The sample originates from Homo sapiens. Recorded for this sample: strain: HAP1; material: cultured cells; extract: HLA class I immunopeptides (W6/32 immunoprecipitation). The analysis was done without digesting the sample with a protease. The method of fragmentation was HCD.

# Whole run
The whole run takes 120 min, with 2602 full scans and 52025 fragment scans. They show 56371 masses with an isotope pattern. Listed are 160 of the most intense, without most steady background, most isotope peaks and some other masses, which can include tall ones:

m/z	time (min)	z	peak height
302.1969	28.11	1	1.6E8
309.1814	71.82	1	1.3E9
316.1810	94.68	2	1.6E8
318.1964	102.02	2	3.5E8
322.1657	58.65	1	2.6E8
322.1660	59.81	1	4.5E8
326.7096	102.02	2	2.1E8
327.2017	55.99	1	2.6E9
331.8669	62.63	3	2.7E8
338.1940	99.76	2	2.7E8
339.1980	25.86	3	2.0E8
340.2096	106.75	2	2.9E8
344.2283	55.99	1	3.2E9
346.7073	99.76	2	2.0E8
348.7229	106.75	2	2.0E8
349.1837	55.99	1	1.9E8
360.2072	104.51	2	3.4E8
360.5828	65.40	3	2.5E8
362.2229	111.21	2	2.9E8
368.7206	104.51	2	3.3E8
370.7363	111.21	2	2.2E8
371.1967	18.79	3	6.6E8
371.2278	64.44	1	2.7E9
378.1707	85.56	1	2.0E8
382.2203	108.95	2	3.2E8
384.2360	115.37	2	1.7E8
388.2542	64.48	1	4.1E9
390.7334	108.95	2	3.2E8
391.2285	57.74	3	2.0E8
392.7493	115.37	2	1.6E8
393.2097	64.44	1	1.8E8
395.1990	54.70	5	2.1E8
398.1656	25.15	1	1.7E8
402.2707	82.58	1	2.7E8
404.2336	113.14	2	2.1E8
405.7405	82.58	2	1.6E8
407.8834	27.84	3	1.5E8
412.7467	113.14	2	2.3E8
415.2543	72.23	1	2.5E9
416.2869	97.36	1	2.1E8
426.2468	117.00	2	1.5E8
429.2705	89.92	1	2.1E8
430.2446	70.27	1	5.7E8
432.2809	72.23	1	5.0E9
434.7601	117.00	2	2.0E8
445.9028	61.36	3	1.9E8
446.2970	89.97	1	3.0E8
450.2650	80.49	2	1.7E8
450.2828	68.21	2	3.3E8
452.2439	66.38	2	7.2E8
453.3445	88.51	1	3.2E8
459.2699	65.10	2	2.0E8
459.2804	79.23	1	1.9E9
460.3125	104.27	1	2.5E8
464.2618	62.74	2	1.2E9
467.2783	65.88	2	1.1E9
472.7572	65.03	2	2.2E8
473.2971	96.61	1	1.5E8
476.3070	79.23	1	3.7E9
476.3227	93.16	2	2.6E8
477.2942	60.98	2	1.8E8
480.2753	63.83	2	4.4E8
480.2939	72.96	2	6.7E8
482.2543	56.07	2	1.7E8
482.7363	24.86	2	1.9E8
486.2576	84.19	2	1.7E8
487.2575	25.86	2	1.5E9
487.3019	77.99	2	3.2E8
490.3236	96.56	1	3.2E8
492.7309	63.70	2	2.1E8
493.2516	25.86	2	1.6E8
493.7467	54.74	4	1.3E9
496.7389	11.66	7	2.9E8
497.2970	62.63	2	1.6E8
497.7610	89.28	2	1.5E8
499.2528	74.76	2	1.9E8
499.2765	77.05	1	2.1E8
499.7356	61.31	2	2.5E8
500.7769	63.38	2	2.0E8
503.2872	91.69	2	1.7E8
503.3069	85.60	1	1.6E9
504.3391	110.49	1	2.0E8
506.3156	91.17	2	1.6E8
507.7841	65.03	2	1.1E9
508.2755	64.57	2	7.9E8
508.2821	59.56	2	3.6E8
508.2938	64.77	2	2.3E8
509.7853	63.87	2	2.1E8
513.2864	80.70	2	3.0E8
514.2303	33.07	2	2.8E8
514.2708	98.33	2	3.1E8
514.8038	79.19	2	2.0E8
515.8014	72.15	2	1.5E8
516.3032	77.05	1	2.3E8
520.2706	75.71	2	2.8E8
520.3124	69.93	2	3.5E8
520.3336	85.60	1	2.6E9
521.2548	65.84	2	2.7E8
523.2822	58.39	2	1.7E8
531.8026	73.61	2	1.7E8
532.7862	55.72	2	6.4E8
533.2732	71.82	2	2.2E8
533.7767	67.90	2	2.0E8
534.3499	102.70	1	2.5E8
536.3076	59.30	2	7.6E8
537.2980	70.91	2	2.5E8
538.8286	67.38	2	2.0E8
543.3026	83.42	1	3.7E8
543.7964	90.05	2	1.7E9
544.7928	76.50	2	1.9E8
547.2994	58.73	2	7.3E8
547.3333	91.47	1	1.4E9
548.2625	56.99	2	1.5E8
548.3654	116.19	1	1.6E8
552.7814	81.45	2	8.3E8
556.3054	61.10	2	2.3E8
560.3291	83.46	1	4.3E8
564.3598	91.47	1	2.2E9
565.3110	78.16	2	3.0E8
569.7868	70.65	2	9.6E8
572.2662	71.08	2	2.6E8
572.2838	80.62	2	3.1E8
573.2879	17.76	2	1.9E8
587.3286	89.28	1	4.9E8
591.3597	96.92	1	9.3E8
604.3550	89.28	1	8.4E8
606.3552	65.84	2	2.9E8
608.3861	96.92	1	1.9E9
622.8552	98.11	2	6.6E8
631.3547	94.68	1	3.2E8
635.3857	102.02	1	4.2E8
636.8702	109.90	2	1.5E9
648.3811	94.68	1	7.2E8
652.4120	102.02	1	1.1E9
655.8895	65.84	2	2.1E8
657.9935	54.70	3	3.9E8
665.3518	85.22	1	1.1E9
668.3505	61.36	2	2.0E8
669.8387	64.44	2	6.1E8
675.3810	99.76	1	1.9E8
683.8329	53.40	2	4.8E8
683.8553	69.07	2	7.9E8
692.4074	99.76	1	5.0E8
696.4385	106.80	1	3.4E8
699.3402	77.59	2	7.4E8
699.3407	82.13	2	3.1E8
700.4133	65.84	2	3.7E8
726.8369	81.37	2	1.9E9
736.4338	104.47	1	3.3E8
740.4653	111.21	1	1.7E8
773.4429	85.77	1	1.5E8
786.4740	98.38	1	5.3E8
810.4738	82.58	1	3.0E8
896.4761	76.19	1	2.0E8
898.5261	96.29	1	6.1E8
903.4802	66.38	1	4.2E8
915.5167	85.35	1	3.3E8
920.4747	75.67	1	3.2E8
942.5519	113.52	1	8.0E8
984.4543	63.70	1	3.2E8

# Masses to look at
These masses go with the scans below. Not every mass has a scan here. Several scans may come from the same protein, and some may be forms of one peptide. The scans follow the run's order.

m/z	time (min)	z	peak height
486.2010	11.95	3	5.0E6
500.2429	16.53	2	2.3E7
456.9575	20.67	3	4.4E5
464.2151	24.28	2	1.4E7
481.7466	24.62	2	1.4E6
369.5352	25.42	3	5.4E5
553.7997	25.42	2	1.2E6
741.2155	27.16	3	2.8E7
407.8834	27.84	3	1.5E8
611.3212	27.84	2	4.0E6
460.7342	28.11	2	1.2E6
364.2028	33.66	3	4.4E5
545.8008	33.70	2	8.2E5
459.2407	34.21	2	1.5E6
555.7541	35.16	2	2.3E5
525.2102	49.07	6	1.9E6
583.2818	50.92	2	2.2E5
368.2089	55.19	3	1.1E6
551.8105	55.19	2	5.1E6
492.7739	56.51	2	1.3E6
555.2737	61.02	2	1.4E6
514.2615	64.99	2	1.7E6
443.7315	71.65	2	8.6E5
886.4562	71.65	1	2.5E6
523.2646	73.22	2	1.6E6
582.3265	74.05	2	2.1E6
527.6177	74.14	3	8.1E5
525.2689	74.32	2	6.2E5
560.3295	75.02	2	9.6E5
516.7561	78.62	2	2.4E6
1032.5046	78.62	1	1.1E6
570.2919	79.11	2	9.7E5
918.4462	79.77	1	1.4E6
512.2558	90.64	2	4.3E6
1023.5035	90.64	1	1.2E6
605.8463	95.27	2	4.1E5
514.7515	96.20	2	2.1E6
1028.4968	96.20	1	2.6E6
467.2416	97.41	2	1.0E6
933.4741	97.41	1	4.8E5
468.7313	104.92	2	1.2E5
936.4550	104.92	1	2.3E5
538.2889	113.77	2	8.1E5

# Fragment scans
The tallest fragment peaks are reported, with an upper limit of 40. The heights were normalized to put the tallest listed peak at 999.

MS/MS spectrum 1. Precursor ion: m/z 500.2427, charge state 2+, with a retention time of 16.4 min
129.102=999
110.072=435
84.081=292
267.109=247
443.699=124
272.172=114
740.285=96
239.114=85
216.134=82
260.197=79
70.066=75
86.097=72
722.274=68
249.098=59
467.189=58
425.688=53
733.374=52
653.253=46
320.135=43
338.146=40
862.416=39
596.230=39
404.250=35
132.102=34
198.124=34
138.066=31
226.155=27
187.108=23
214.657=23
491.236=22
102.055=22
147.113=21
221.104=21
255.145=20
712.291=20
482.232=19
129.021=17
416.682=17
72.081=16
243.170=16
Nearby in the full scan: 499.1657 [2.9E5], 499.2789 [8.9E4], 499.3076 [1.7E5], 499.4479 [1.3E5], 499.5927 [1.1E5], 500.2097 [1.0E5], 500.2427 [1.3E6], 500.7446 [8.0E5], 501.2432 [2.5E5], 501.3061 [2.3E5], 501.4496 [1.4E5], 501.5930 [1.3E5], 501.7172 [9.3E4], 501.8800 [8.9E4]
Peak annotations: 132.102 = y1; 260.197 = y2; 404.250 = y4; 733.374 = y7; 862.416 = y8; 267.109 = b2; 338.146 = b3; 467.189 = b4; 596.230 = b5; 653.253 = b6; 740.285 = b7; 243.170 = y2-NH3; 249.098 = b2-H2O; 320.135 = b3-H2O; 722.274 = b7-H2O; 425.688 = b8-H2O(2+); 239.114 = a2; 712.291 = a7; 491.236 = prec-H2O(2+); 198.124 = int(SK-H2O); 216.134 = int(SK); 84.081 = imm. K-NH3; 86.097 = imm. L/I; 102.055 = imm. E; 110.072 = imm. H
Best candidate: HEAEEGSKL (99%)

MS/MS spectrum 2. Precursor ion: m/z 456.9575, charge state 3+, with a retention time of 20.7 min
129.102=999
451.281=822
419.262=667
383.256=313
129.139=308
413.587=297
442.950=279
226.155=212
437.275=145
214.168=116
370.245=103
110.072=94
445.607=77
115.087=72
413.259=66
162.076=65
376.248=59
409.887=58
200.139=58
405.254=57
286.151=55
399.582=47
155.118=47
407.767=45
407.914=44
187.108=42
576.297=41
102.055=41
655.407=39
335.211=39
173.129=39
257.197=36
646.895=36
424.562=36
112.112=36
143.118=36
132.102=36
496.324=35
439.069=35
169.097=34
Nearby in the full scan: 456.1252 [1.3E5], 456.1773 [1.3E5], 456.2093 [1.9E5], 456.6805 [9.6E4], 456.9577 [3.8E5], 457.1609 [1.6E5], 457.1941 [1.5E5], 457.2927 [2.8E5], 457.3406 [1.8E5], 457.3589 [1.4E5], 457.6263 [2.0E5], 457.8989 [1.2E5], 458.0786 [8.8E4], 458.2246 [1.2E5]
Peak annotations: 132.102 = y1; 407.767 = y6(2+); 286.151 = b2; 451.281 = prec-NH3(3+); 102.055 = imm. E
Best candidate: REIRRKLREL (45%); or RELRRKIREL (45%)
I/L variants: identical fragment masses.

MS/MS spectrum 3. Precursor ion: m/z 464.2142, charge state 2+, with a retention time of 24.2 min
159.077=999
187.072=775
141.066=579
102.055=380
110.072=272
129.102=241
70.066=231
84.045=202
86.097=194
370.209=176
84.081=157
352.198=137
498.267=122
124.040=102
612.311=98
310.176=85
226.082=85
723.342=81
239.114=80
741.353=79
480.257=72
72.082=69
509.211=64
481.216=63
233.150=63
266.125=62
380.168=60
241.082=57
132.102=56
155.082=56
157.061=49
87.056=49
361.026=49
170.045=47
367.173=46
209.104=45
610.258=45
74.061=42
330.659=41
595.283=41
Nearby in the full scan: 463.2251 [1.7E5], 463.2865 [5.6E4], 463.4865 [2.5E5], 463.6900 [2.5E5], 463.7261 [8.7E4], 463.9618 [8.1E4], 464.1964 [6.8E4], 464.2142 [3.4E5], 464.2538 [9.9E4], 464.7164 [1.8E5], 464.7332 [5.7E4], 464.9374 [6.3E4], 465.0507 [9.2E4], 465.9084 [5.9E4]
Peak annotations: 132.102 = y1; 233.150 = y2; 370.209 = y3; 498.267 = y5; 612.311 = y6; 741.353 = y7; 187.072 = b2; 352.198 = y3-H2O; 480.257 = y5-H2O; 595.283 = y6-NH3; 723.342 = y7-H2O; 159.077 = a2; 209.104 = int(AH); 239.114 = int(HT); 266.125 = int(GAH); 367.173 = int(GAHT); 380.168 = int(NGAH); 74.061 = imm. T; 84.045 = imm. E-H2O; 86.097 = imm. L/I; 87.056 = imm. N; 102.055 = imm. E; 110.072 = imm. H
Best candidate: GEENGAHTI (99%)

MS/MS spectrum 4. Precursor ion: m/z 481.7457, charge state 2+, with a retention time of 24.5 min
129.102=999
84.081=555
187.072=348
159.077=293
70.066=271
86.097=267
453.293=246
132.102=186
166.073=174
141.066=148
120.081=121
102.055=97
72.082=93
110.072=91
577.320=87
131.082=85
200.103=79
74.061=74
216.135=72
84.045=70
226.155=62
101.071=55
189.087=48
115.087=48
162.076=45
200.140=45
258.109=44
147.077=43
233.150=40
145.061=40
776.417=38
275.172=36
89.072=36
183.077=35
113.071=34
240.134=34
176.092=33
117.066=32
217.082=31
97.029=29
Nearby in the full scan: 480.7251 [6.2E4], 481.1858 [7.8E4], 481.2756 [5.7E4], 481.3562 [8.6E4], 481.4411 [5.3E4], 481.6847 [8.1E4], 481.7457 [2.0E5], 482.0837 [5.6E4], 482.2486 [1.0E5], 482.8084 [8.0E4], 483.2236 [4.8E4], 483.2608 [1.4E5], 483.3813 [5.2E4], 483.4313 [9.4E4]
Peak annotations: 132.102 = y1; 233.150 = y2; 577.320 = y5; 776.417 = y7; 187.072 = b2; 258.109 = b3; 159.077 = a2; 74.061 = imm. T; 84.045 = imm. E-H2O; 84.081 = imm. K-NH3; 86.097 = imm. L/I; 101.071 = imm. Q; 102.055 = imm. E
Best candidate: GEAQSKETL (99%)

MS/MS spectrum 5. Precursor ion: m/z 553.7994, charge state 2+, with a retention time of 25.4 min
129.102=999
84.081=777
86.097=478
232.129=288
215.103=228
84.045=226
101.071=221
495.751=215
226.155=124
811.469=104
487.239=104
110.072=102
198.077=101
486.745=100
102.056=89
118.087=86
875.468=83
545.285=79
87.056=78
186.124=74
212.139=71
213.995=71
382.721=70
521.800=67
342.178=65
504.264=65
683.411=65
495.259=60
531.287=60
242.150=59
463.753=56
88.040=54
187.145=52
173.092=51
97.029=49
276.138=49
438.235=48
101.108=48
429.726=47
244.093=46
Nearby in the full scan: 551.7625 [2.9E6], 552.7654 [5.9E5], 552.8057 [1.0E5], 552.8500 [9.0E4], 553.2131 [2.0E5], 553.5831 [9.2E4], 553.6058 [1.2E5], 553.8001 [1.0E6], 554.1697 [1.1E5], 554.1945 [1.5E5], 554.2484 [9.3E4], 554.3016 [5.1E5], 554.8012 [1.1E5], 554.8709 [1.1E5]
Peak annotations: 118.087 = y1; 232.129 = y2; 276.138 = b2; 875.468 = b7; 438.235 = b7(2+); 495.259 = b8(2+); 215.103 = y2-NH3; 342.178 = y3-H2O; 212.139 = b2-CH4SO; 683.411 = b6-CH4SO; 811.469 = b7-CH4SO; 429.726 = b7-NH3(2+); 486.745 = b8-NH3(2+); 101.108 = a1; 521.800 = prec-CH4SO(2+); 545.285 = prec-NH3(2+); 84.045 = imm. E-H2O; 84.081 = imm. K-NH3; 86.097 = imm. L/I; 87.056 = imm. N; 101.071 = imm. Q; 102.056 = imm. E
Best candidate: KM[+15.9949]KETLQNV (90%)

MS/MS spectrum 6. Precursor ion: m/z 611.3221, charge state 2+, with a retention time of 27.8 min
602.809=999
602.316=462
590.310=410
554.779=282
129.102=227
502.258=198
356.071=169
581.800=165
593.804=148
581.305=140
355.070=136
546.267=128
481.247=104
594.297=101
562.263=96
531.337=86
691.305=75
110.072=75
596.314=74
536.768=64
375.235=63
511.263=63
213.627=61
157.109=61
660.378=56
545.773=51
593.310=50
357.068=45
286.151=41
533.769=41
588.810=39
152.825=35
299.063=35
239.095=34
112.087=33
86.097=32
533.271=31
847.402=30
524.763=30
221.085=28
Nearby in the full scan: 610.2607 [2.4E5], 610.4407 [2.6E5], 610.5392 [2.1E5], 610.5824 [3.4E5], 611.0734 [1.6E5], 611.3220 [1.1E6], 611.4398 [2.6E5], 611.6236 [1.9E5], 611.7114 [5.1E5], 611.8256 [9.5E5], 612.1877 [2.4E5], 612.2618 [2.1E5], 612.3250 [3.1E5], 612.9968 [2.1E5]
Peak annotations: 375.235 = y3; 531.337 = y4; 660.378 = y5; 533.271 = y8(2+); 286.151 = b2; 562.263 = b4; 691.305 = b5; 847.402 = b6; 502.258 = b7(2+); 545.773 = b8(2+); 536.768 = b8-H2O(2+); 602.316 = prec-H2O(2+); 602.809 = prec-NH3(2+); 86.097 = imm. L/I; 112.087 = imm. R-NH3; 533.769 = y8(2+) isotope
Best candidate: REFEERRSL (99%)

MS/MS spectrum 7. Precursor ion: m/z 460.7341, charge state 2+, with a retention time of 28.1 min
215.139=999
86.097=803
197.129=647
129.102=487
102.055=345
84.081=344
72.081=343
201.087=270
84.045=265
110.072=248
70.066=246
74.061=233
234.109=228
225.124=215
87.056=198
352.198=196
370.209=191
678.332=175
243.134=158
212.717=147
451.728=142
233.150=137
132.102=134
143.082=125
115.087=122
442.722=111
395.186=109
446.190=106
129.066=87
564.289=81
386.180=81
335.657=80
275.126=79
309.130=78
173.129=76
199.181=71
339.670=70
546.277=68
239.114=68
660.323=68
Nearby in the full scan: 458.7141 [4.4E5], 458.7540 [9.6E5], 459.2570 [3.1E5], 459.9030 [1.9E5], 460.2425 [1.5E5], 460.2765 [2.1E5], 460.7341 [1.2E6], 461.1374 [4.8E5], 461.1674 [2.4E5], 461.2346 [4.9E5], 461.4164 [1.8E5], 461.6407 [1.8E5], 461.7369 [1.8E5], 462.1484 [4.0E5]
Peak annotations: 132.102 = y1; 233.150 = y2; 370.209 = y3; 564.289 = y5; 678.332 = y6; 339.670 = y6(2+); 243.134 = b2; 395.186 = b7(2+); 352.198 = y3-H2O; 546.277 = y5-H2O; 660.323 = y6-H2O; 225.124 = b2-H2O; 335.657 = b6-H2O(2+); 386.180 = b7-H2O(2+); 102.055 = a1; 215.139 = a2; 451.728 = prec-H2O(2+); 239.114 = int(HT); 275.126 = int(HH); 309.130 = int(NGH); 446.190 = int(NGHH); 74.061 = imm. T; 84.045 = imm. E-H2O; 86.097 = imm. L/I; 87.056 = imm. N; 110.072 = imm. H
Best candidate: ELNGHHTL (90%)

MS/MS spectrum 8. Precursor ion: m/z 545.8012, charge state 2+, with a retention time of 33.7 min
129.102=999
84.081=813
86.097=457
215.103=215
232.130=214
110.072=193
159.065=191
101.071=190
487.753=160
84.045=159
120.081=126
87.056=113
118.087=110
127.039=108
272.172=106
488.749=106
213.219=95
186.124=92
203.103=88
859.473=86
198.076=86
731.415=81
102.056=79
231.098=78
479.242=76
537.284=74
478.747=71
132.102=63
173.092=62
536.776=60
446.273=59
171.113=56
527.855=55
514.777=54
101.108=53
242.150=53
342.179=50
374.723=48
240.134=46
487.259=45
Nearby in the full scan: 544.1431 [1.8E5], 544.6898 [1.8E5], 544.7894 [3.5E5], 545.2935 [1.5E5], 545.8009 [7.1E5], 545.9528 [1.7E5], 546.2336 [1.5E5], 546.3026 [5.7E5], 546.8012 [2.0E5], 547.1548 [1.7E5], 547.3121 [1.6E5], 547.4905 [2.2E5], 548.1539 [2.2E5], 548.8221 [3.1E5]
Relative to scan 5, the neutral mass is about 16.00 Da lighter. Shared peaks include scan 5's y1 and y2. Shifted by that mass, divided by the ion's charge: scan 5's b7 to 859.473, b8(2+) to 487.259.
Peak annotations: 118.087 = y1; 232.130 = y2; 731.415 = b6; 859.473 = b7; 487.259 = b8(2+); 215.103 = y2-NH3; 342.179 = y3-H2O; 478.747 = b8-NH3(2+); 101.108 = a1; 537.284 = prec-NH3(2+); 84.045 = imm. E-H2O; 84.081 = imm. K-NH3; 86.097 = imm. L/I; 87.056 = imm. N; 101.071 = imm. Q; 102.056 = imm. E
Best candidate: KMKETLQNV (90%)

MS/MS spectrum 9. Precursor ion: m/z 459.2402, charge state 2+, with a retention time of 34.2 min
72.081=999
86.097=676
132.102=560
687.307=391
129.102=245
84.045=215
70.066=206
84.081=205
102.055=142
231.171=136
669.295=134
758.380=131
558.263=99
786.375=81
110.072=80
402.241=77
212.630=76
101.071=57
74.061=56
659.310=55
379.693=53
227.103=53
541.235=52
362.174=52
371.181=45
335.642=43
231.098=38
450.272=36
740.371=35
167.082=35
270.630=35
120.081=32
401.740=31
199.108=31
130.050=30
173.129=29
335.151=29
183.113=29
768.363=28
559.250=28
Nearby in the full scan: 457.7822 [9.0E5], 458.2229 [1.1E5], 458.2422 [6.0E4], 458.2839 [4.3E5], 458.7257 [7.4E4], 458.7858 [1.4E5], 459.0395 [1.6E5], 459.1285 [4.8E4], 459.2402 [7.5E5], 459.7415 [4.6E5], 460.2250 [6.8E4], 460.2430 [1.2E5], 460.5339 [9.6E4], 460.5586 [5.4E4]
Peak annotations: 132.102 = y1; 231.171 = y2; 231.098 = b2; 559.250 = b5; 687.307 = b6; 786.375 = b7; 541.235 = b5-H2O; 669.295 = b6-H2O; 335.151 = b6-H2O(2+); 335.642 = b6-NH3(2+); 768.363 = b7-H2O; 102.055 = a1; 659.310 = a6; 758.380 = a7; 72.081 = imm. V; 74.061 = imm. T; 84.045 = imm. E-H2O; 86.097 = imm. L/I; 101.071 = imm. Q
Best candidate: ETRDGQVI (90%); or ETRDGQVL (5%)
I/L variants: identical fragment masses.

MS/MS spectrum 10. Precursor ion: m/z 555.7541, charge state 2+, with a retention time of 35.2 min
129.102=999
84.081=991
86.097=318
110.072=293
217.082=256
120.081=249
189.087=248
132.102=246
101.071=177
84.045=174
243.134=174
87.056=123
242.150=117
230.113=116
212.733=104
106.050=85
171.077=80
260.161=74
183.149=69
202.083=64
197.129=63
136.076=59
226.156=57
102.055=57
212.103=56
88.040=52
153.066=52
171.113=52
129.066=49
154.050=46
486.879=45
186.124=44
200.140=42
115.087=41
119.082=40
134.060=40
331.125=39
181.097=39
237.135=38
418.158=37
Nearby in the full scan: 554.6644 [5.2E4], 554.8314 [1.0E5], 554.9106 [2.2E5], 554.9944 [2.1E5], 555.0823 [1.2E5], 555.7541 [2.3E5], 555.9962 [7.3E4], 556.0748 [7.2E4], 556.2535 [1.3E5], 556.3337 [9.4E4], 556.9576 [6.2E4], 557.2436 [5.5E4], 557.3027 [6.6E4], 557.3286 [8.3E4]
Peak annotations: 132.102 = y1; 260.161 = y2; 217.082 = b2; 331.125 = b3; 418.158 = b4; 242.150 = y2-H2O; 243.134 = y2-NH3; 189.087 = a2; 84.045 = imm. E-H2O; 86.097 = imm. L/I; 87.056 = imm. N; 101.071 = imm. Q; 102.055 = imm. E
Best candidate: SENSTSGSTQL (99%)

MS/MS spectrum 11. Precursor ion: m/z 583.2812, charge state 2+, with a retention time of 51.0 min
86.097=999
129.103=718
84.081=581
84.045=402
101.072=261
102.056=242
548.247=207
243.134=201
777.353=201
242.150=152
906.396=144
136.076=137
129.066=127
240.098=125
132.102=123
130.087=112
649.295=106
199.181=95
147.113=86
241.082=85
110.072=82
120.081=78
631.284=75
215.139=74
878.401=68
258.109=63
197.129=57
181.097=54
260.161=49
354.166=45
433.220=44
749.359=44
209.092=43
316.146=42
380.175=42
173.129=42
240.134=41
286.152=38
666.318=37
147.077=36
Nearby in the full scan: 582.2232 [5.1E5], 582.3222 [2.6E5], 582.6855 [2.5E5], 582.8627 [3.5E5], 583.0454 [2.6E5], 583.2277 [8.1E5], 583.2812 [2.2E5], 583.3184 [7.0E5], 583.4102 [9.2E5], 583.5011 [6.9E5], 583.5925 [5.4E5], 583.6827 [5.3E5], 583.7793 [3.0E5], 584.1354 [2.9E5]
Peak annotations: 132.102 = y1; 260.161 = y2; 286.152 = b2; 433.220 = b3; 548.247 = b4; 649.295 = b5; 777.353 = b6; 906.396 = b7; 242.150 = y2-H2O; 243.134 = y2-NH3; 631.284 = b5-H2O; 316.146 = b5-H2O(2+); 380.175 = b6-H2O(2+); 749.359 = a6; 878.401 = a7; 84.045 = imm. E-H2O; 86.097 = imm. L/I; 101.072 = imm. Q; 102.056 = imm. E; 120.081 = imm. F
Best candidate: REFDTQEQL (99%)

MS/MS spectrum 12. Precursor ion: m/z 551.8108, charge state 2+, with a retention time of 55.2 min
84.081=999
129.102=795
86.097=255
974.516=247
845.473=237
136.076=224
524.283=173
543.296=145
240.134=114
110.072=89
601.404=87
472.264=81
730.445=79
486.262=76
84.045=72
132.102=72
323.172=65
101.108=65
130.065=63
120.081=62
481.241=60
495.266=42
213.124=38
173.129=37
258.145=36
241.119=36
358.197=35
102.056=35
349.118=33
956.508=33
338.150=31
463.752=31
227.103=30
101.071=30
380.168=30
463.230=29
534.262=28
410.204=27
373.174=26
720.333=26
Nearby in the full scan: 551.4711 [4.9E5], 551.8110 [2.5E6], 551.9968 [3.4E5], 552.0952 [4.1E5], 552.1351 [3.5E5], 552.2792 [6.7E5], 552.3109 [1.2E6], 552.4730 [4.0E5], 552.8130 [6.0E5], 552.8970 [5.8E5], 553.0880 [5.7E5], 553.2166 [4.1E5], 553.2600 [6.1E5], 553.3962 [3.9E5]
Peak annotations: 132.102 = y1; 601.404 = y5; 730.445 = y6; 845.473 = y7; 974.516 = y8; 258.145 = b2; 373.174 = b3; 486.262 = b8(2+); 956.508 = y8-H2O; 240.134 = b2-H2O; 241.119 = b2-NH3; 101.108 = a1; 543.296 = prec-NH3(2+); 84.045 = imm. E-H2O; 84.081 = imm. K-NH3; 86.097 = imm. L/I; 102.056 = imm. E
Best candidate: KEDELRTVL (99%)

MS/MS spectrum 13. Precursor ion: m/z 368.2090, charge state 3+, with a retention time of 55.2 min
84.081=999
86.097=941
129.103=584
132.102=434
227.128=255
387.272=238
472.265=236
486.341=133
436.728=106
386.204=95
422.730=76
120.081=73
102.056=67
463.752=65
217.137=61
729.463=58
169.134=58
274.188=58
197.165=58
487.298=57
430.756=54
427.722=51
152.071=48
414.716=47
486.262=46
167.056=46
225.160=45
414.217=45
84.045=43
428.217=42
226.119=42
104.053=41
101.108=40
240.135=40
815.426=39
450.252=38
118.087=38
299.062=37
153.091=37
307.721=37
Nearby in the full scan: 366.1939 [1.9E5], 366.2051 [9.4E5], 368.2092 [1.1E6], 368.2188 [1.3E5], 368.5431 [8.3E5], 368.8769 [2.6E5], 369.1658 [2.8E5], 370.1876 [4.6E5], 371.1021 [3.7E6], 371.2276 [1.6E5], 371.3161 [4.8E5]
Peak annotations: 132.102 = y1; 386.204 = b6(2+); 436.728 = b7(2+); 486.262 = b8(2+); 240.135 = b2-H2O; 427.722 = b7-H2O(2+); 428.217 = b7-NH3(2+); 101.108 = a1; 84.045 = imm. E-H2O; 84.081 = imm. K-NH3; 86.097 = imm. L/I; 102.056 = imm. E
Best candidate: KEDELRTVL (90%)

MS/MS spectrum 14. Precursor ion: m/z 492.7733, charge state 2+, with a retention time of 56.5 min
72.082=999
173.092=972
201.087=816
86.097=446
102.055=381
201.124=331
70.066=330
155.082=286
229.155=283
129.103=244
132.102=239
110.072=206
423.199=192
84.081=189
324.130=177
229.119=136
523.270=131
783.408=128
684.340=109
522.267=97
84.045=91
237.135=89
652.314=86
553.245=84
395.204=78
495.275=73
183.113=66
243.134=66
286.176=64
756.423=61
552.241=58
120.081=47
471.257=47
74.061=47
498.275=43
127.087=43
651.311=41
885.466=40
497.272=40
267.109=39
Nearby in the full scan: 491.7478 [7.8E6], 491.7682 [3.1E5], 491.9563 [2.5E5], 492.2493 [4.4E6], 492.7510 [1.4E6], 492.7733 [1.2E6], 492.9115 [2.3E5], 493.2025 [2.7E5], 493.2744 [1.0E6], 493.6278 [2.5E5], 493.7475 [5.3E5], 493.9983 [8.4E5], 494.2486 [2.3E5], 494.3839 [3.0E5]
Peak annotations: 132.102 = y1; 229.155 = y2; 286.176 = y3; 756.423 = y7; 885.466 = y8; 229.119 = b2; 201.124 = a2; 471.257 = int(DKNI); 70.066 = imm. P; 72.082 = imm. V; 84.045 = imm. E-H2O; 84.081 = imm. K-NH3; 86.097 = imm. L/I; 102.055 = imm. E
Best candidate: VEDKNIGPL (99%)

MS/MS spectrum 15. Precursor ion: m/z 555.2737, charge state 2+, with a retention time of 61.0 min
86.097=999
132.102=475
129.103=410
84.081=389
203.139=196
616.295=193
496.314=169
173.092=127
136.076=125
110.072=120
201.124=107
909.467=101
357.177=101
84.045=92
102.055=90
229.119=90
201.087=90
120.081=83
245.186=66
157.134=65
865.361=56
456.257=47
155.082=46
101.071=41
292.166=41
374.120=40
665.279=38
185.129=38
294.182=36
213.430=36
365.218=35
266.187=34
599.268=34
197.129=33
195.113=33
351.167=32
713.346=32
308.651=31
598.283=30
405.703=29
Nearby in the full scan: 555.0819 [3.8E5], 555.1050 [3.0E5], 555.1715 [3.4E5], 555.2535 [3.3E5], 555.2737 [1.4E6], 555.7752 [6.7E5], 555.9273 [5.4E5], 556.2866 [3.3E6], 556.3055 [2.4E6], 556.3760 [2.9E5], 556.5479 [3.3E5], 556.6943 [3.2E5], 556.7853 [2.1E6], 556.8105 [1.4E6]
Peak annotations: 132.102 = y1; 245.186 = y2; 201.087 = b2; 865.361 = b7; 173.092 = a2; 292.166 = int(YK); 374.120 = int(DEE); 84.045 = imm. E-H2O; 84.081 = imm. K-NH3; 86.097 = imm. L/I; 102.055 = imm. E; 136.076 = imm. Y
Best candidate: AEYKDEELL (90%)

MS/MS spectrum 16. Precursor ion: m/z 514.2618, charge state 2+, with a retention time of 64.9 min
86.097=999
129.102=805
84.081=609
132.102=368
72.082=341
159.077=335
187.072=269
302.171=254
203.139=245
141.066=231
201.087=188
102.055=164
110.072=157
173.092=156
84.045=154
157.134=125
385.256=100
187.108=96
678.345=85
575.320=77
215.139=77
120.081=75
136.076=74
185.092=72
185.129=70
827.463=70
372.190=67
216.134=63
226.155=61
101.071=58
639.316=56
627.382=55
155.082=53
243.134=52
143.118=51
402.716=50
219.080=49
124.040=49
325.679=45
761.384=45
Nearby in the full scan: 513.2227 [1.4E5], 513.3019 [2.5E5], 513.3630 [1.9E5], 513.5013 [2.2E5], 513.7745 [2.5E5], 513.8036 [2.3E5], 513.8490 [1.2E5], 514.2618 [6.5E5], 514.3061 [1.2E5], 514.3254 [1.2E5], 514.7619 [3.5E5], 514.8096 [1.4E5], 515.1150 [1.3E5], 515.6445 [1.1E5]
Peak annotations: 132.102 = y1; 203.139 = y2; 187.072 = b2; 678.345 = b6; 185.129 = y2-H2O; 761.384 = b7-CH4SO; 159.077 = a2; 84.045 = imm. E-H2O; 84.081 = imm. K-NH3; 86.097 = imm. L/I; 102.055 = imm. E; 136.076 = imm. Y
Best candidate: GESKYLM[+15.9949]AL (99%)

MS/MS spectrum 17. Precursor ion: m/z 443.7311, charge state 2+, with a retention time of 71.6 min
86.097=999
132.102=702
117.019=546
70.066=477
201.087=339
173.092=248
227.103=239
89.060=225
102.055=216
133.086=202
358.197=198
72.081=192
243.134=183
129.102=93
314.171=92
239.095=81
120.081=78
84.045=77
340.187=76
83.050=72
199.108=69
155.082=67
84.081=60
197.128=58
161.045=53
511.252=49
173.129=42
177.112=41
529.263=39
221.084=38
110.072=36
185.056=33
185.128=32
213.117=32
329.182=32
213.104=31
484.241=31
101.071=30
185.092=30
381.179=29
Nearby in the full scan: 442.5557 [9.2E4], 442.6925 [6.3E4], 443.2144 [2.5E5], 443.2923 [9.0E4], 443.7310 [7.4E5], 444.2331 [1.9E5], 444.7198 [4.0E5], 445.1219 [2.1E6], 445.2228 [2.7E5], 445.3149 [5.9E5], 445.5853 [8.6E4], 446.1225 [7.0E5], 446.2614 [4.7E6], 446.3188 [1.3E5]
Peak annotations: 132.102 = y1; 358.197 = y3; 201.087 = b2; 314.171 = b3; 529.263 = b6; 243.134 = y2-H2O; 340.187 = y3-H2O; 484.241 = y5-H2O; 511.252 = b6-H2O; 173.092 = a2; 185.092 = int(SP); 185.128 = int(LA); 199.108 = int(PE-CO); 227.103 = int(PE); 329.182 = int(LAGS); 70.066 = imm. P; 84.045 = imm. E-H2O; 86.097 = imm. L/I; 102.055 = imm. E
Best candidate: AELAGSPEL (90%)

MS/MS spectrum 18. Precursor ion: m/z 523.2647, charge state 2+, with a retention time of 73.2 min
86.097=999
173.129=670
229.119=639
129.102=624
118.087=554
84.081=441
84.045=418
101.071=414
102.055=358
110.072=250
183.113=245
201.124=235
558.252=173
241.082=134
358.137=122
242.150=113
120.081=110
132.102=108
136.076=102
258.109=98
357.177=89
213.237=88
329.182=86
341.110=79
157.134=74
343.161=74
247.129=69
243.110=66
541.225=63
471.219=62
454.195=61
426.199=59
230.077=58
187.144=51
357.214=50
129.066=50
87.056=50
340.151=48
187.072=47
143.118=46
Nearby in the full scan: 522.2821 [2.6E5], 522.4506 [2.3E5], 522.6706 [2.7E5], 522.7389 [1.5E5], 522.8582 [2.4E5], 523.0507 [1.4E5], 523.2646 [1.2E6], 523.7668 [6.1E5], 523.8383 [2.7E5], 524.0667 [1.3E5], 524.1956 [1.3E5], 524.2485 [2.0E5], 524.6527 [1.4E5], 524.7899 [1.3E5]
Peak annotations: 118.087 = y1; 247.129 = y2; 201.124 = b2; 329.182 = b3; 558.252 = b5; 229.119 = y2-H2O; 357.177 = y3-H2O; 183.113 = b2-H2O; 426.199 = b4-NH3; 541.225 = b5-NH3; 173.129 = a2; 230.077 = int(ND); 242.150 = int(LQ); 243.110 = int(QN); 258.109 = int(QE); 343.161 = int(NDL); 358.137 = int(QND); 471.219 = int(LQND); 84.045 = imm. E-H2O; 86.097 = imm. L/I; 87.056 = imm. N; 101.071 = imm. Q; 102.055 = imm. E
Best candidate: SLQNDLQEV (99%)

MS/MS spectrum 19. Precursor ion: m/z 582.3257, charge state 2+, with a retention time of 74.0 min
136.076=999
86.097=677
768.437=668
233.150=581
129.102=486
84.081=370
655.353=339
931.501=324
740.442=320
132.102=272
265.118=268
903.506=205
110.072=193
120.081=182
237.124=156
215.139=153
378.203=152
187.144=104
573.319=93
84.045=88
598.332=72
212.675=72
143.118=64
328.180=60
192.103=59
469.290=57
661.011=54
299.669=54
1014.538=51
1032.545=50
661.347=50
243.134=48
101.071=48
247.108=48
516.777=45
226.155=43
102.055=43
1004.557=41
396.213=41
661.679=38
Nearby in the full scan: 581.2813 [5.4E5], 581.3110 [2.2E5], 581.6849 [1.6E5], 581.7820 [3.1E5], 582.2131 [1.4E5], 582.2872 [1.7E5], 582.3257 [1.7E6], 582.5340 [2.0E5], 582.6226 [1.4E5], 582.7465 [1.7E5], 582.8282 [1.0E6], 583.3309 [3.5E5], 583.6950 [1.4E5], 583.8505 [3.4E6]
Peak annotations: 132.102 = y1; 233.150 = y2; 396.213 = y3; 469.290 = b4; 598.332 = b5; 299.669 = b5(2+); 655.353 = b6; 328.180 = b6(2+); 768.437 = b7; 931.501 = b8; 1032.545 = b9; 516.777 = b9(2+); 215.139 = y2-H2O; 378.203 = y3-H2O; 1014.538 = b9-H2O; 740.442 = a7; 903.506 = a8; 1004.557 = a9; 573.319 = prec-H2O(2+); 237.124 = int(YT-CO); 247.108 = int(YT-H2O); 265.118 = int(YT); 84.045 = imm. E-H2O; 86.097 = imm. L/I; 101.071 = imm. Q; 102.055 = imm. E; 136.076 = imm. Y
Best candidate: RLAQEGIYTL (99%)

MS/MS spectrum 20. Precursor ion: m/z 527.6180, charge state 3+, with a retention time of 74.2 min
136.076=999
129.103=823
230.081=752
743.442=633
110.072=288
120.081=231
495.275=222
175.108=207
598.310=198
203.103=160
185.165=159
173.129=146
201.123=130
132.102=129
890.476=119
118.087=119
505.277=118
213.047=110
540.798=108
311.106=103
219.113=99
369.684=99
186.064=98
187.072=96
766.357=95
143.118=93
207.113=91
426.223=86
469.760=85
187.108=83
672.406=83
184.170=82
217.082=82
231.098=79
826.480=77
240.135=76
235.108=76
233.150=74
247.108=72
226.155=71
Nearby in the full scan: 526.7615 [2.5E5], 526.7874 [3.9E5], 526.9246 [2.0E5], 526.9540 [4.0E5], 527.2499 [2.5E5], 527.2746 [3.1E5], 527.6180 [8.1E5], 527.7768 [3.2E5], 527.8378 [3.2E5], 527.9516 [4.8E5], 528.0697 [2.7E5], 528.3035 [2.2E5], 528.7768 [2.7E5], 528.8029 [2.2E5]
Peak annotations: no ion series assigned
Best candidate: unassigned

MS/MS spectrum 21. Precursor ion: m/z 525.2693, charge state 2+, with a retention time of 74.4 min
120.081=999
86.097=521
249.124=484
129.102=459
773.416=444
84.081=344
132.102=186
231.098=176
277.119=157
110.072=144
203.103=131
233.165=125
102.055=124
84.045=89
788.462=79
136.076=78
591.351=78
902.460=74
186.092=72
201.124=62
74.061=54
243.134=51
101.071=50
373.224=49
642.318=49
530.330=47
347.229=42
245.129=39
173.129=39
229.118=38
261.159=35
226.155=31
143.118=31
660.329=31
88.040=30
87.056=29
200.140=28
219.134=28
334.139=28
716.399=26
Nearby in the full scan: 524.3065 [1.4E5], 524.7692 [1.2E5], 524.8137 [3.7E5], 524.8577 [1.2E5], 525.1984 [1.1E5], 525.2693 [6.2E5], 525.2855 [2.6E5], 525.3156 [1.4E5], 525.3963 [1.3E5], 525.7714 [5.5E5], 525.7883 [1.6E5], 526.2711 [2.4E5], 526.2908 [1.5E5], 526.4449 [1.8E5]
Peak annotations: 132.102 = y1; 530.330 = y4; 716.399 = y6; 773.416 = y7; 902.460 = y8; 277.119 = b2; 334.139 = b3; 243.134 = y2-H2O; 249.124 = a2; 84.045 = imm. E-H2O; 86.097 = imm. L/I; 88.040 = imm. D; 102.055 = imm. E; 120.081 = imm. F
Best candidate: FEGADRIEL (99%)

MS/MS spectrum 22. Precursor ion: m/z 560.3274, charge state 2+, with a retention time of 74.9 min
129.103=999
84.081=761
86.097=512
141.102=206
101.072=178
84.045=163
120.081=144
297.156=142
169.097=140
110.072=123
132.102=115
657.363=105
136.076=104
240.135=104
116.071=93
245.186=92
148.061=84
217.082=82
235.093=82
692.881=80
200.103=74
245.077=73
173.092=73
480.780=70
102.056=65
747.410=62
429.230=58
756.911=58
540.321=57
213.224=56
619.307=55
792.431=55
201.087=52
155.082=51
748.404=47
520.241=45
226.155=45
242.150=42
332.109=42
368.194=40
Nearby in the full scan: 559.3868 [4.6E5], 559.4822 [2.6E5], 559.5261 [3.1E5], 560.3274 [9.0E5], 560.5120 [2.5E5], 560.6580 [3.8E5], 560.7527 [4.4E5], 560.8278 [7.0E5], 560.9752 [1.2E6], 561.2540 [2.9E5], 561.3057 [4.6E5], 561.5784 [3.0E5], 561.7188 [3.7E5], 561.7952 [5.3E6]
Peak annotations: 132.102 = y1; 245.186 = y2; 520.241 = b4; 619.307 = b5; 747.410 = b6; 240.135 = b2-H2O; 429.230 = b7-H2O(2+); 84.045 = imm. E-H2O; 84.081 = imm. K-NH3; 86.097 = imm. L/I; 101.072 = imm. Q; 102.056 = imm. E; 120.081 = imm. F
Best candidate: KEFDVKQIL (99%)

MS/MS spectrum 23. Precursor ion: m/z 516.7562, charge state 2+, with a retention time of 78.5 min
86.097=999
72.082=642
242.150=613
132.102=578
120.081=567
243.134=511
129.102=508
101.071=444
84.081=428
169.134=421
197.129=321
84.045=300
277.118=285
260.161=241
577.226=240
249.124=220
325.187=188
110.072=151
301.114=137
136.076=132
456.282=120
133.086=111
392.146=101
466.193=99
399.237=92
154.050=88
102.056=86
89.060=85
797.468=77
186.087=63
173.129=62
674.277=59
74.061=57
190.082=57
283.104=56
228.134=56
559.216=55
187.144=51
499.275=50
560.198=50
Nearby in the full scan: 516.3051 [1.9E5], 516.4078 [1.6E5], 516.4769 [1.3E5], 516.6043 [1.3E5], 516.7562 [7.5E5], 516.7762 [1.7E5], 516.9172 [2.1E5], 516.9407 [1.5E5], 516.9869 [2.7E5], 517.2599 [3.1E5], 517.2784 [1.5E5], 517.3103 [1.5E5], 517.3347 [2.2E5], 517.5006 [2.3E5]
Peak annotations: 132.102 = y1; 260.161 = y2; 456.282 = y4; 277.118 = b2; 392.146 = b3; 577.226 = b5; 674.277 = b6; 242.150 = y2-H2O; 243.134 = y2-NH3; 559.216 = b5-H2O; 560.198 = b5-NH3; 249.124 = a2; 169.134 = int(PV-CO); 186.087 = int(GQ); 197.129 = int(PV); 228.134 = int(VQ); 301.114 = int(DGQ); 325.187 = int(QPV); 72.082 = imm. V; 84.045 = imm. E-H2O; 86.097 = imm. L/I; 101.071 = imm. Q; 102.056 = imm. E; 120.081 = imm. F
Best candidate: FEDGQPVQL (99%)

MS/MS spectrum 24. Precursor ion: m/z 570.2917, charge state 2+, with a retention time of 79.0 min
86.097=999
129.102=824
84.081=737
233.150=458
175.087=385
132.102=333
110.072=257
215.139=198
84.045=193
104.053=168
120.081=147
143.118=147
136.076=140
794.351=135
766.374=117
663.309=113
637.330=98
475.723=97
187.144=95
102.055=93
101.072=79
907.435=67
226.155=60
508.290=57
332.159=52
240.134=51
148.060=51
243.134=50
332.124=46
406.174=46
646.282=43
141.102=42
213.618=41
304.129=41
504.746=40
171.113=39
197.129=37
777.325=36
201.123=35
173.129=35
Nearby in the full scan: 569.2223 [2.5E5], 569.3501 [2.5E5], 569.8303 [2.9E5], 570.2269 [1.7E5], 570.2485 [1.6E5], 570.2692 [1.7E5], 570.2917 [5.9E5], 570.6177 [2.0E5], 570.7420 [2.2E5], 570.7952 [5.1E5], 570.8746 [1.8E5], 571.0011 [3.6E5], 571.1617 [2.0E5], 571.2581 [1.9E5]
Peak annotations: 132.102 = y1; 233.150 = y2; 663.309 = b5; 332.159 = b5(2+); 794.351 = b6; 907.435 = b7; 504.746 = b8(2+); 215.139 = y2-H2O; 240.134 = b2-H2O; 646.282 = b5-NH3; 777.325 = b6-NH3; 406.174 = int(NYQ); 84.045 = imm. E-H2O; 84.081 = imm. K-NH3; 86.097 = imm. L/I; 101.072 = imm. Q; 102.055 = imm. E; 104.053 = imm. M; 136.076 = imm. Y
Best candidate: KENYQMLTL (99%)

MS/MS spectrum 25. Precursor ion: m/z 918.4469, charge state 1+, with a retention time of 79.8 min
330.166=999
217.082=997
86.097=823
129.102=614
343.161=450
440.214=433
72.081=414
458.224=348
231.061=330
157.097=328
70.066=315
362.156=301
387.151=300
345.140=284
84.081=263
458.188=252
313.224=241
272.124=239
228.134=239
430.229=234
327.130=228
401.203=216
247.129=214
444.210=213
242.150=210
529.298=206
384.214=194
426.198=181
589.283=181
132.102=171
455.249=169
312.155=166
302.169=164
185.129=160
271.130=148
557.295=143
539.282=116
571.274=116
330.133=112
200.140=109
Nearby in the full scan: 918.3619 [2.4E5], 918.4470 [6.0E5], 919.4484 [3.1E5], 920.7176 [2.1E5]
Peak annotations: 132.102 = y1; 247.129 = y2; 362.156 = y3; 589.283 = y6; 217.082 = b2; 330.166 = b3; 401.203 = b4; 458.224 = b5; 557.295 = b6; 571.274 = y6-H2O; 440.214 = b5-H2O; 539.282 = b6-H2O; 302.169 = a3; 430.229 = a5; 529.298 = a6; 129.102 = int(GV-CO); 157.097 = int(GV); 185.129 = int(IA); 228.134 = int(AGV); 231.061 = int(DD); 242.150 = int(IAG); 272.124 = int(GVD); 343.161 = int(AGVD); 387.151 = int(GVDD); 72.081 = imm. V; 86.097 = imm. L/I
Best candidate: SEIAGVDDL (99%)

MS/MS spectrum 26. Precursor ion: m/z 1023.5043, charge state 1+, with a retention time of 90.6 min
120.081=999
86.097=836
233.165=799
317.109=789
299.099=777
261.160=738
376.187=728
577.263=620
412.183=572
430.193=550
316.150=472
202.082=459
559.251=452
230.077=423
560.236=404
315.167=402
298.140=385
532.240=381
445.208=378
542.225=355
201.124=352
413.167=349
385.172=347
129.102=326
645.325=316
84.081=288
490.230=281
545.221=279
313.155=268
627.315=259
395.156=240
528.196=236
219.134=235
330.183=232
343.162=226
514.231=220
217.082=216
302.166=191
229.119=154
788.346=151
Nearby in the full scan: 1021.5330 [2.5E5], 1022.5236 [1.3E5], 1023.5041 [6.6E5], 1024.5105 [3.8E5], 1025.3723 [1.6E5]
Peak annotations: 219.134 = y2; 261.160 = b2; 376.187 = b3; 490.230 = b4; 577.263 = b5; 201.124 = y2-H2O; 316.150 = y3-H2O; 559.251 = b5-H2O; 560.236 = b5-NH3; 788.346 = b7-NH3; 233.165 = a2; 299.099 = int(DNS-H2O); 315.167 = int(NSL); 317.109 = int(DNS); 343.162 = int(LDN); 430.193 = int(LDNS); 86.097 = imm. L/I; 120.081 = imm. F
Best candidate: FLDNSLDTV (95%)

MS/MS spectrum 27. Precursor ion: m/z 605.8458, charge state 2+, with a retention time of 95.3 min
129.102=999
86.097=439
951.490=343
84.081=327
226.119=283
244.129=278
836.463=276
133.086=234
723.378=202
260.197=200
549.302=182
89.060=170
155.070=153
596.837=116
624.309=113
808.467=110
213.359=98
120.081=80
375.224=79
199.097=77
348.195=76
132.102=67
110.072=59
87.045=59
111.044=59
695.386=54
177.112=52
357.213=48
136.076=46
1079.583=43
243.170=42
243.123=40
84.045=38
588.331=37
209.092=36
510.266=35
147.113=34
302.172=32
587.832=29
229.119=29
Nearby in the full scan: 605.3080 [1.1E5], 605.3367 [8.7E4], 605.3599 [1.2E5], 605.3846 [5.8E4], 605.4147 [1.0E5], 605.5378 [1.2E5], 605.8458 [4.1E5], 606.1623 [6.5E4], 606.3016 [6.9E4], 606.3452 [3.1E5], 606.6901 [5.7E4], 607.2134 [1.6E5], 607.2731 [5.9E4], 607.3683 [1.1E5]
Peak annotations: 132.102 = y1; 260.197 = y2; 375.224 = y3; 510.266 = b4; 624.309 = b5; 723.378 = b6; 836.463 = b7; 951.490 = b8; 1079.583 = b9; 243.170 = y2-NH3; 357.213 = y3-H2O; 84.045 = a1; 695.386 = a6; 808.467 = a7; 596.837 = prec-H2O(2+); 84.081 = imm. K-NH3; 86.097 = imm. L/I
Best candidate: [-17.0265]-QELRNVIDKL (99%)

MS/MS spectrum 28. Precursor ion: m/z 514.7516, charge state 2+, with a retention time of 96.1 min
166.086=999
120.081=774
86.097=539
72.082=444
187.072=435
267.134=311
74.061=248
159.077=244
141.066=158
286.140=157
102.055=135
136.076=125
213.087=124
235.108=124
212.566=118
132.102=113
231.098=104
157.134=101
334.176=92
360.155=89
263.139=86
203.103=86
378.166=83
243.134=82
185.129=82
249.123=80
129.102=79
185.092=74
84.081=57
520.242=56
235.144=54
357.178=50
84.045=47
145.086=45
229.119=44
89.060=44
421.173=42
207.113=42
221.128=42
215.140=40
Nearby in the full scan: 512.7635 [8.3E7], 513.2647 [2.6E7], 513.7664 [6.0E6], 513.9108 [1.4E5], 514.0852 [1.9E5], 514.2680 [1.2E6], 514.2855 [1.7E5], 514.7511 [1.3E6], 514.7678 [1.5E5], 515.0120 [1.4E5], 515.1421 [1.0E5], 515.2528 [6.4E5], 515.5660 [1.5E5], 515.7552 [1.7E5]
Peak annotations: 166.086 = y1; 267.134 = y2; 187.072 = b2; 286.140 = b3; 520.242 = b5; 249.123 = y2-H2O; 378.166 = y3-H2O; 159.077 = a2; 157.134 = int(AI-CO); 185.129 = int(AI); 203.103 = int(ET-CO); 207.113 = int(YA-CO); 213.087 = int(ET-H2O); 215.140 = int(IE-CO); 229.119 = int(EV); 231.098 = int(ET); 235.108 = int(YA); 235.144 = int(VY-CO); 243.134 = int(IE); 263.139 = int(VY); 334.176 = int(VYA); 72.082 = imm. V; 74.061 = imm. T; 84.045 = imm. E-H2O; 86.097 = imm. L/I; 102.055 = imm. E; 120.081 = imm. F; 136.076 = imm. Y
Best candidate: GEVYAIETF (99%)

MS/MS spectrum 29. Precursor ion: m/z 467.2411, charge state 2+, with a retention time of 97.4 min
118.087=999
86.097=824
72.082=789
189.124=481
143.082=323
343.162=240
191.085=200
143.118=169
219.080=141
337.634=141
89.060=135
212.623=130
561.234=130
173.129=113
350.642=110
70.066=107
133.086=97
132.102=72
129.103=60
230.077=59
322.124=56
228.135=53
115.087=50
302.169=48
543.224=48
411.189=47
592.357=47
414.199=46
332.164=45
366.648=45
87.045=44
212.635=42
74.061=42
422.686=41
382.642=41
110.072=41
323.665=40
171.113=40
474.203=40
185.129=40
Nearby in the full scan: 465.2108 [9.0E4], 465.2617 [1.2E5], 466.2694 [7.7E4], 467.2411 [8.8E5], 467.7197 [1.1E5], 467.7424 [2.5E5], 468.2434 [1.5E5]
Peak annotations: 118.087 = y1; 189.124 = y2; 219.080 = b2; 332.164 = b3; 561.234 = b5; 171.113 = y2-H2O; 543.224 = b5-H2O; 191.085 = a2; 115.087 = int(AA-CO); 143.082 = int(AA); 185.129 = int(IA); 228.135 = int(LN); 230.077 = int(ND); 343.162 = int(LND); 414.199 = int(NDIA); 474.203 = int(MLND); 72.082 = imm. V; 86.097 = imm. L/I
Best candidate: SMLNDIAAV (99%)

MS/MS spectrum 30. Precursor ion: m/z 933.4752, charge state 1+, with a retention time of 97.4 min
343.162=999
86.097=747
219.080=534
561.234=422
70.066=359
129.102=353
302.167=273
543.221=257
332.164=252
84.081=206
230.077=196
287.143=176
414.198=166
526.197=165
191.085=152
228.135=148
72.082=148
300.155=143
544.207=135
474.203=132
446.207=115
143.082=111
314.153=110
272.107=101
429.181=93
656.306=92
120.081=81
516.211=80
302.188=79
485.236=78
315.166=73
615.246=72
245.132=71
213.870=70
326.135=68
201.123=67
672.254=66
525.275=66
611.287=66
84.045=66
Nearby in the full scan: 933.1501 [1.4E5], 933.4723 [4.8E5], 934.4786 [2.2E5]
Same neutral mass as scan 29, at another charge and at about the same time. Shared peaks include that scan's b2, b3 and b5.
Peak annotations: 219.080 = b2; 332.164 = b3; 446.207 = b4; 561.234 = b5; 429.181 = b4-NH3; 543.221 = b5-H2O; 544.207 = b5-NH3; 656.306 = b6-H2O; 191.085 = a2; 300.155 = int(DIA); 343.162 = int(LND); 414.198 = int(NDIA); 474.203 = int(MLND); 72.082 = imm. V; 86.097 = imm. L/I
Best candidate: SMLNDIAAV (95%)

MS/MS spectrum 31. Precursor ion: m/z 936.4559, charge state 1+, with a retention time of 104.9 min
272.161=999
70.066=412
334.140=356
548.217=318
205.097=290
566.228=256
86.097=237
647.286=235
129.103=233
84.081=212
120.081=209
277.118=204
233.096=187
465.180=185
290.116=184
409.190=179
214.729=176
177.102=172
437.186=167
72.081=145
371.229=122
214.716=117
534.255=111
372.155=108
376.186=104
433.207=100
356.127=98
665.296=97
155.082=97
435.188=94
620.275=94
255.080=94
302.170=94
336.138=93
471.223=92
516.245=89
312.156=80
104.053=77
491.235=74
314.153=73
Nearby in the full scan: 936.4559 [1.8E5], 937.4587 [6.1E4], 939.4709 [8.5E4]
Peak annotations: 272.161 = y3; 371.229 = y4; 233.096 = b2; 290.116 = b3; 437.186 = b4; 566.228 = b5; 665.296 = b6; 548.217 = b5-H2O; 647.286 = b6-H2O; 409.190 = a4; 155.082 = int(PG); 177.102 = int(GF-CO); 205.097 = int(GF); 277.118 = int(FE); 334.140 = int(GFE); 336.138 = int(MGF); 376.186 = int(FEV); 433.207 = int(GFEV); 465.180 = int(MGFE); 70.066 = imm. P; 72.081 = imm. V; 104.053 = imm. M; 120.081 = imm. F
Best candidate: TMGFEVPGV (99%)

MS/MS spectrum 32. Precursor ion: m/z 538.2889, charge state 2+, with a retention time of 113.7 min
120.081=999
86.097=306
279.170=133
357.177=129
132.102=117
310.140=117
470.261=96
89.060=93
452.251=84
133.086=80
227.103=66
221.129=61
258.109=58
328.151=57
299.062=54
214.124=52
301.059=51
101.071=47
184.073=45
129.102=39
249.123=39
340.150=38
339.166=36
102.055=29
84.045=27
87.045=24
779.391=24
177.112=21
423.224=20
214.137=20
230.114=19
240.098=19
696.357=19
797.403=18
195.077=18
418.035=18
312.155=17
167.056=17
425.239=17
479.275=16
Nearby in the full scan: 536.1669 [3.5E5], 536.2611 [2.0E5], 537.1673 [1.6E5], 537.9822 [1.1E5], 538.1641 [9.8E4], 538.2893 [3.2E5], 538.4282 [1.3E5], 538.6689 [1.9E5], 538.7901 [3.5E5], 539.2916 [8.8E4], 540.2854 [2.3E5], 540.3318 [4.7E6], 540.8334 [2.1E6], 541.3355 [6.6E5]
Peak annotations: 132.102 = y1; 279.170 = y2; 258.109 = b2; 357.177 = b3; 470.261 = b4; 696.357 = b6; 797.403 = b7; 240.098 = b2-H2O; 339.166 = b3-H2O; 340.150 = b3-NH3; 452.251 = b4-H2O; 779.391 = b7-H2O; 101.071 = a1; 230.114 = a2; 221.129 = int(TF-CO); 227.103 = int(PE); 249.123 = int(TF); 310.140 = int(PET-H2O); 328.151 = int(PET); 84.045 = imm. E-H2O; 86.097 = imm. L/I; 102.055 = imm. E; 120.081 = imm. F
Best candidate: QEVLPETFL (99%)

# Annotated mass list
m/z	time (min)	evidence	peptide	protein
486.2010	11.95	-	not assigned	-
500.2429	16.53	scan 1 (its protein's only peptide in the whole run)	HEAEEGSKL	TBC1D14 (rests on one peptide)
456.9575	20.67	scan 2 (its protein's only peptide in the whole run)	REIRRKLREL (I or L uncertain)	BEX3 (or a close relative) (rests on one peptide)
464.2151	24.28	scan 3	GEENGAHTI	TBL1XR1
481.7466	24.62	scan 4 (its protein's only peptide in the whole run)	GEAQSKETL	ATG16L2 (rests on one peptide)
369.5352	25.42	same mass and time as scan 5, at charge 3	KM[+15.9949]KETLQNV	SPART
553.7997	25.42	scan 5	KM[+15.9949]KETLQNV	SPART
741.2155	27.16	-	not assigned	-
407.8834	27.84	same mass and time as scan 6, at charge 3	REFEERRSL	UTP14A
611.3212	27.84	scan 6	REFEERRSL	UTP14A
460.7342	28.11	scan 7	ELNGHHTL	UBAP1
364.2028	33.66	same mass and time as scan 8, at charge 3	KMKETLQNV	SPART
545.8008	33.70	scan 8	KMKETLQNV	SPART
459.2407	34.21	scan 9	ETRDGQVI	VIM (or a close relative)
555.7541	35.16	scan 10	SENSTSGSTQL	TBL1XR1
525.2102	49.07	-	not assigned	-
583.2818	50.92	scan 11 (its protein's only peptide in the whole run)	REFDTQEQL	GLI3 (rests on one peptide)
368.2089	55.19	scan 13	KEDELRTVL	NADK2
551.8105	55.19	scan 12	KEDELRTVL	NADK2
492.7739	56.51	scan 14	VEDKNIGPL	NDUFS1
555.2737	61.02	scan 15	AEYKDEELL	SATB2
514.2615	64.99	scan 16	GESKYLM[+15.9949]AL	METAP2
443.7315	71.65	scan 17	AELAGSPEL	HS1BP3
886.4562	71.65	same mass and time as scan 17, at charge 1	AELAGSPEL	HS1BP3
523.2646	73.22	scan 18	SLQNDLQEV	SPART
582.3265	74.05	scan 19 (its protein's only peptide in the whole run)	RLAQEGIYTL	NSUN2 (rests on one peptide)
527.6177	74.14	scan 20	not assigned	-
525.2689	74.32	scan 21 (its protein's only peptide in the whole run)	FEGADRIEL	IRF2BP1 (rests on one peptide)
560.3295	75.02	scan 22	KEFDVKQIL	KLHL5 (or a close relative)
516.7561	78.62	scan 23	FEDGQPVQL	ZNF76
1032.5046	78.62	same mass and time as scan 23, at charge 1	FEDGQPVQL	ZNF76
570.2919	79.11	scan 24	KENYQMLTL	SMC4
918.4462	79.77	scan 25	SEIAGVDDL	NDUFS1
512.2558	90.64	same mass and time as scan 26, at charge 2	FLDNSLDTV	SPART
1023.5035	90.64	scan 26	FLDNSLDTV	SPART
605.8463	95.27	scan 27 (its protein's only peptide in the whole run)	[-17.0265]-QELRNVIDKL	CHERP (rests on one peptide)
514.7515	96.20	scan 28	GEVYAIETF	METAP2
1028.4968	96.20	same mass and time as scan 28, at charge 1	GEVYAIETF	METAP2
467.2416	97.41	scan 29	SMLNDIAAV	FASN
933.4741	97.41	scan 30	SMLNDIAAV	FASN
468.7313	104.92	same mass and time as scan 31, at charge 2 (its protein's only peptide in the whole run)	TMGFEVPGV	HBS1L (rests on one peptide)
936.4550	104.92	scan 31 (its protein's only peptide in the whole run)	TMGFEVPGV	HBS1L (rests on one peptide)
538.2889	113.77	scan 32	QEVLPETFL	OGA

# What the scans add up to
- Scans 3 and 10: 2 peptides of F-box-like/WD repeat-containing protein TBL1XR1 (TBL1XR1, Q9BZK7). These scans cover residues 133-141 and 199-209 of its 514 residues.
- Scans 5, 8, 18 and 26: 3 peptides of Spartin (SPART, Q8N0X7). These scans cover residues 80-88, 102-110 and 253-261 of its 666 residues.
- Scans 14 and 25: 2 peptides of NADH-ubiquinone oxidoreductase 75 kDa subunit, mitochondrial (NDUFS1, P28331). These scans cover residues 160-168 and 187-195 of its 727 residues.
- Scans 16 and 28: 2 peptides of Methionine aminopeptidase 2 (METAP2, P50579). These scans cover residues 358-366 and 424-432 of its 478 residues.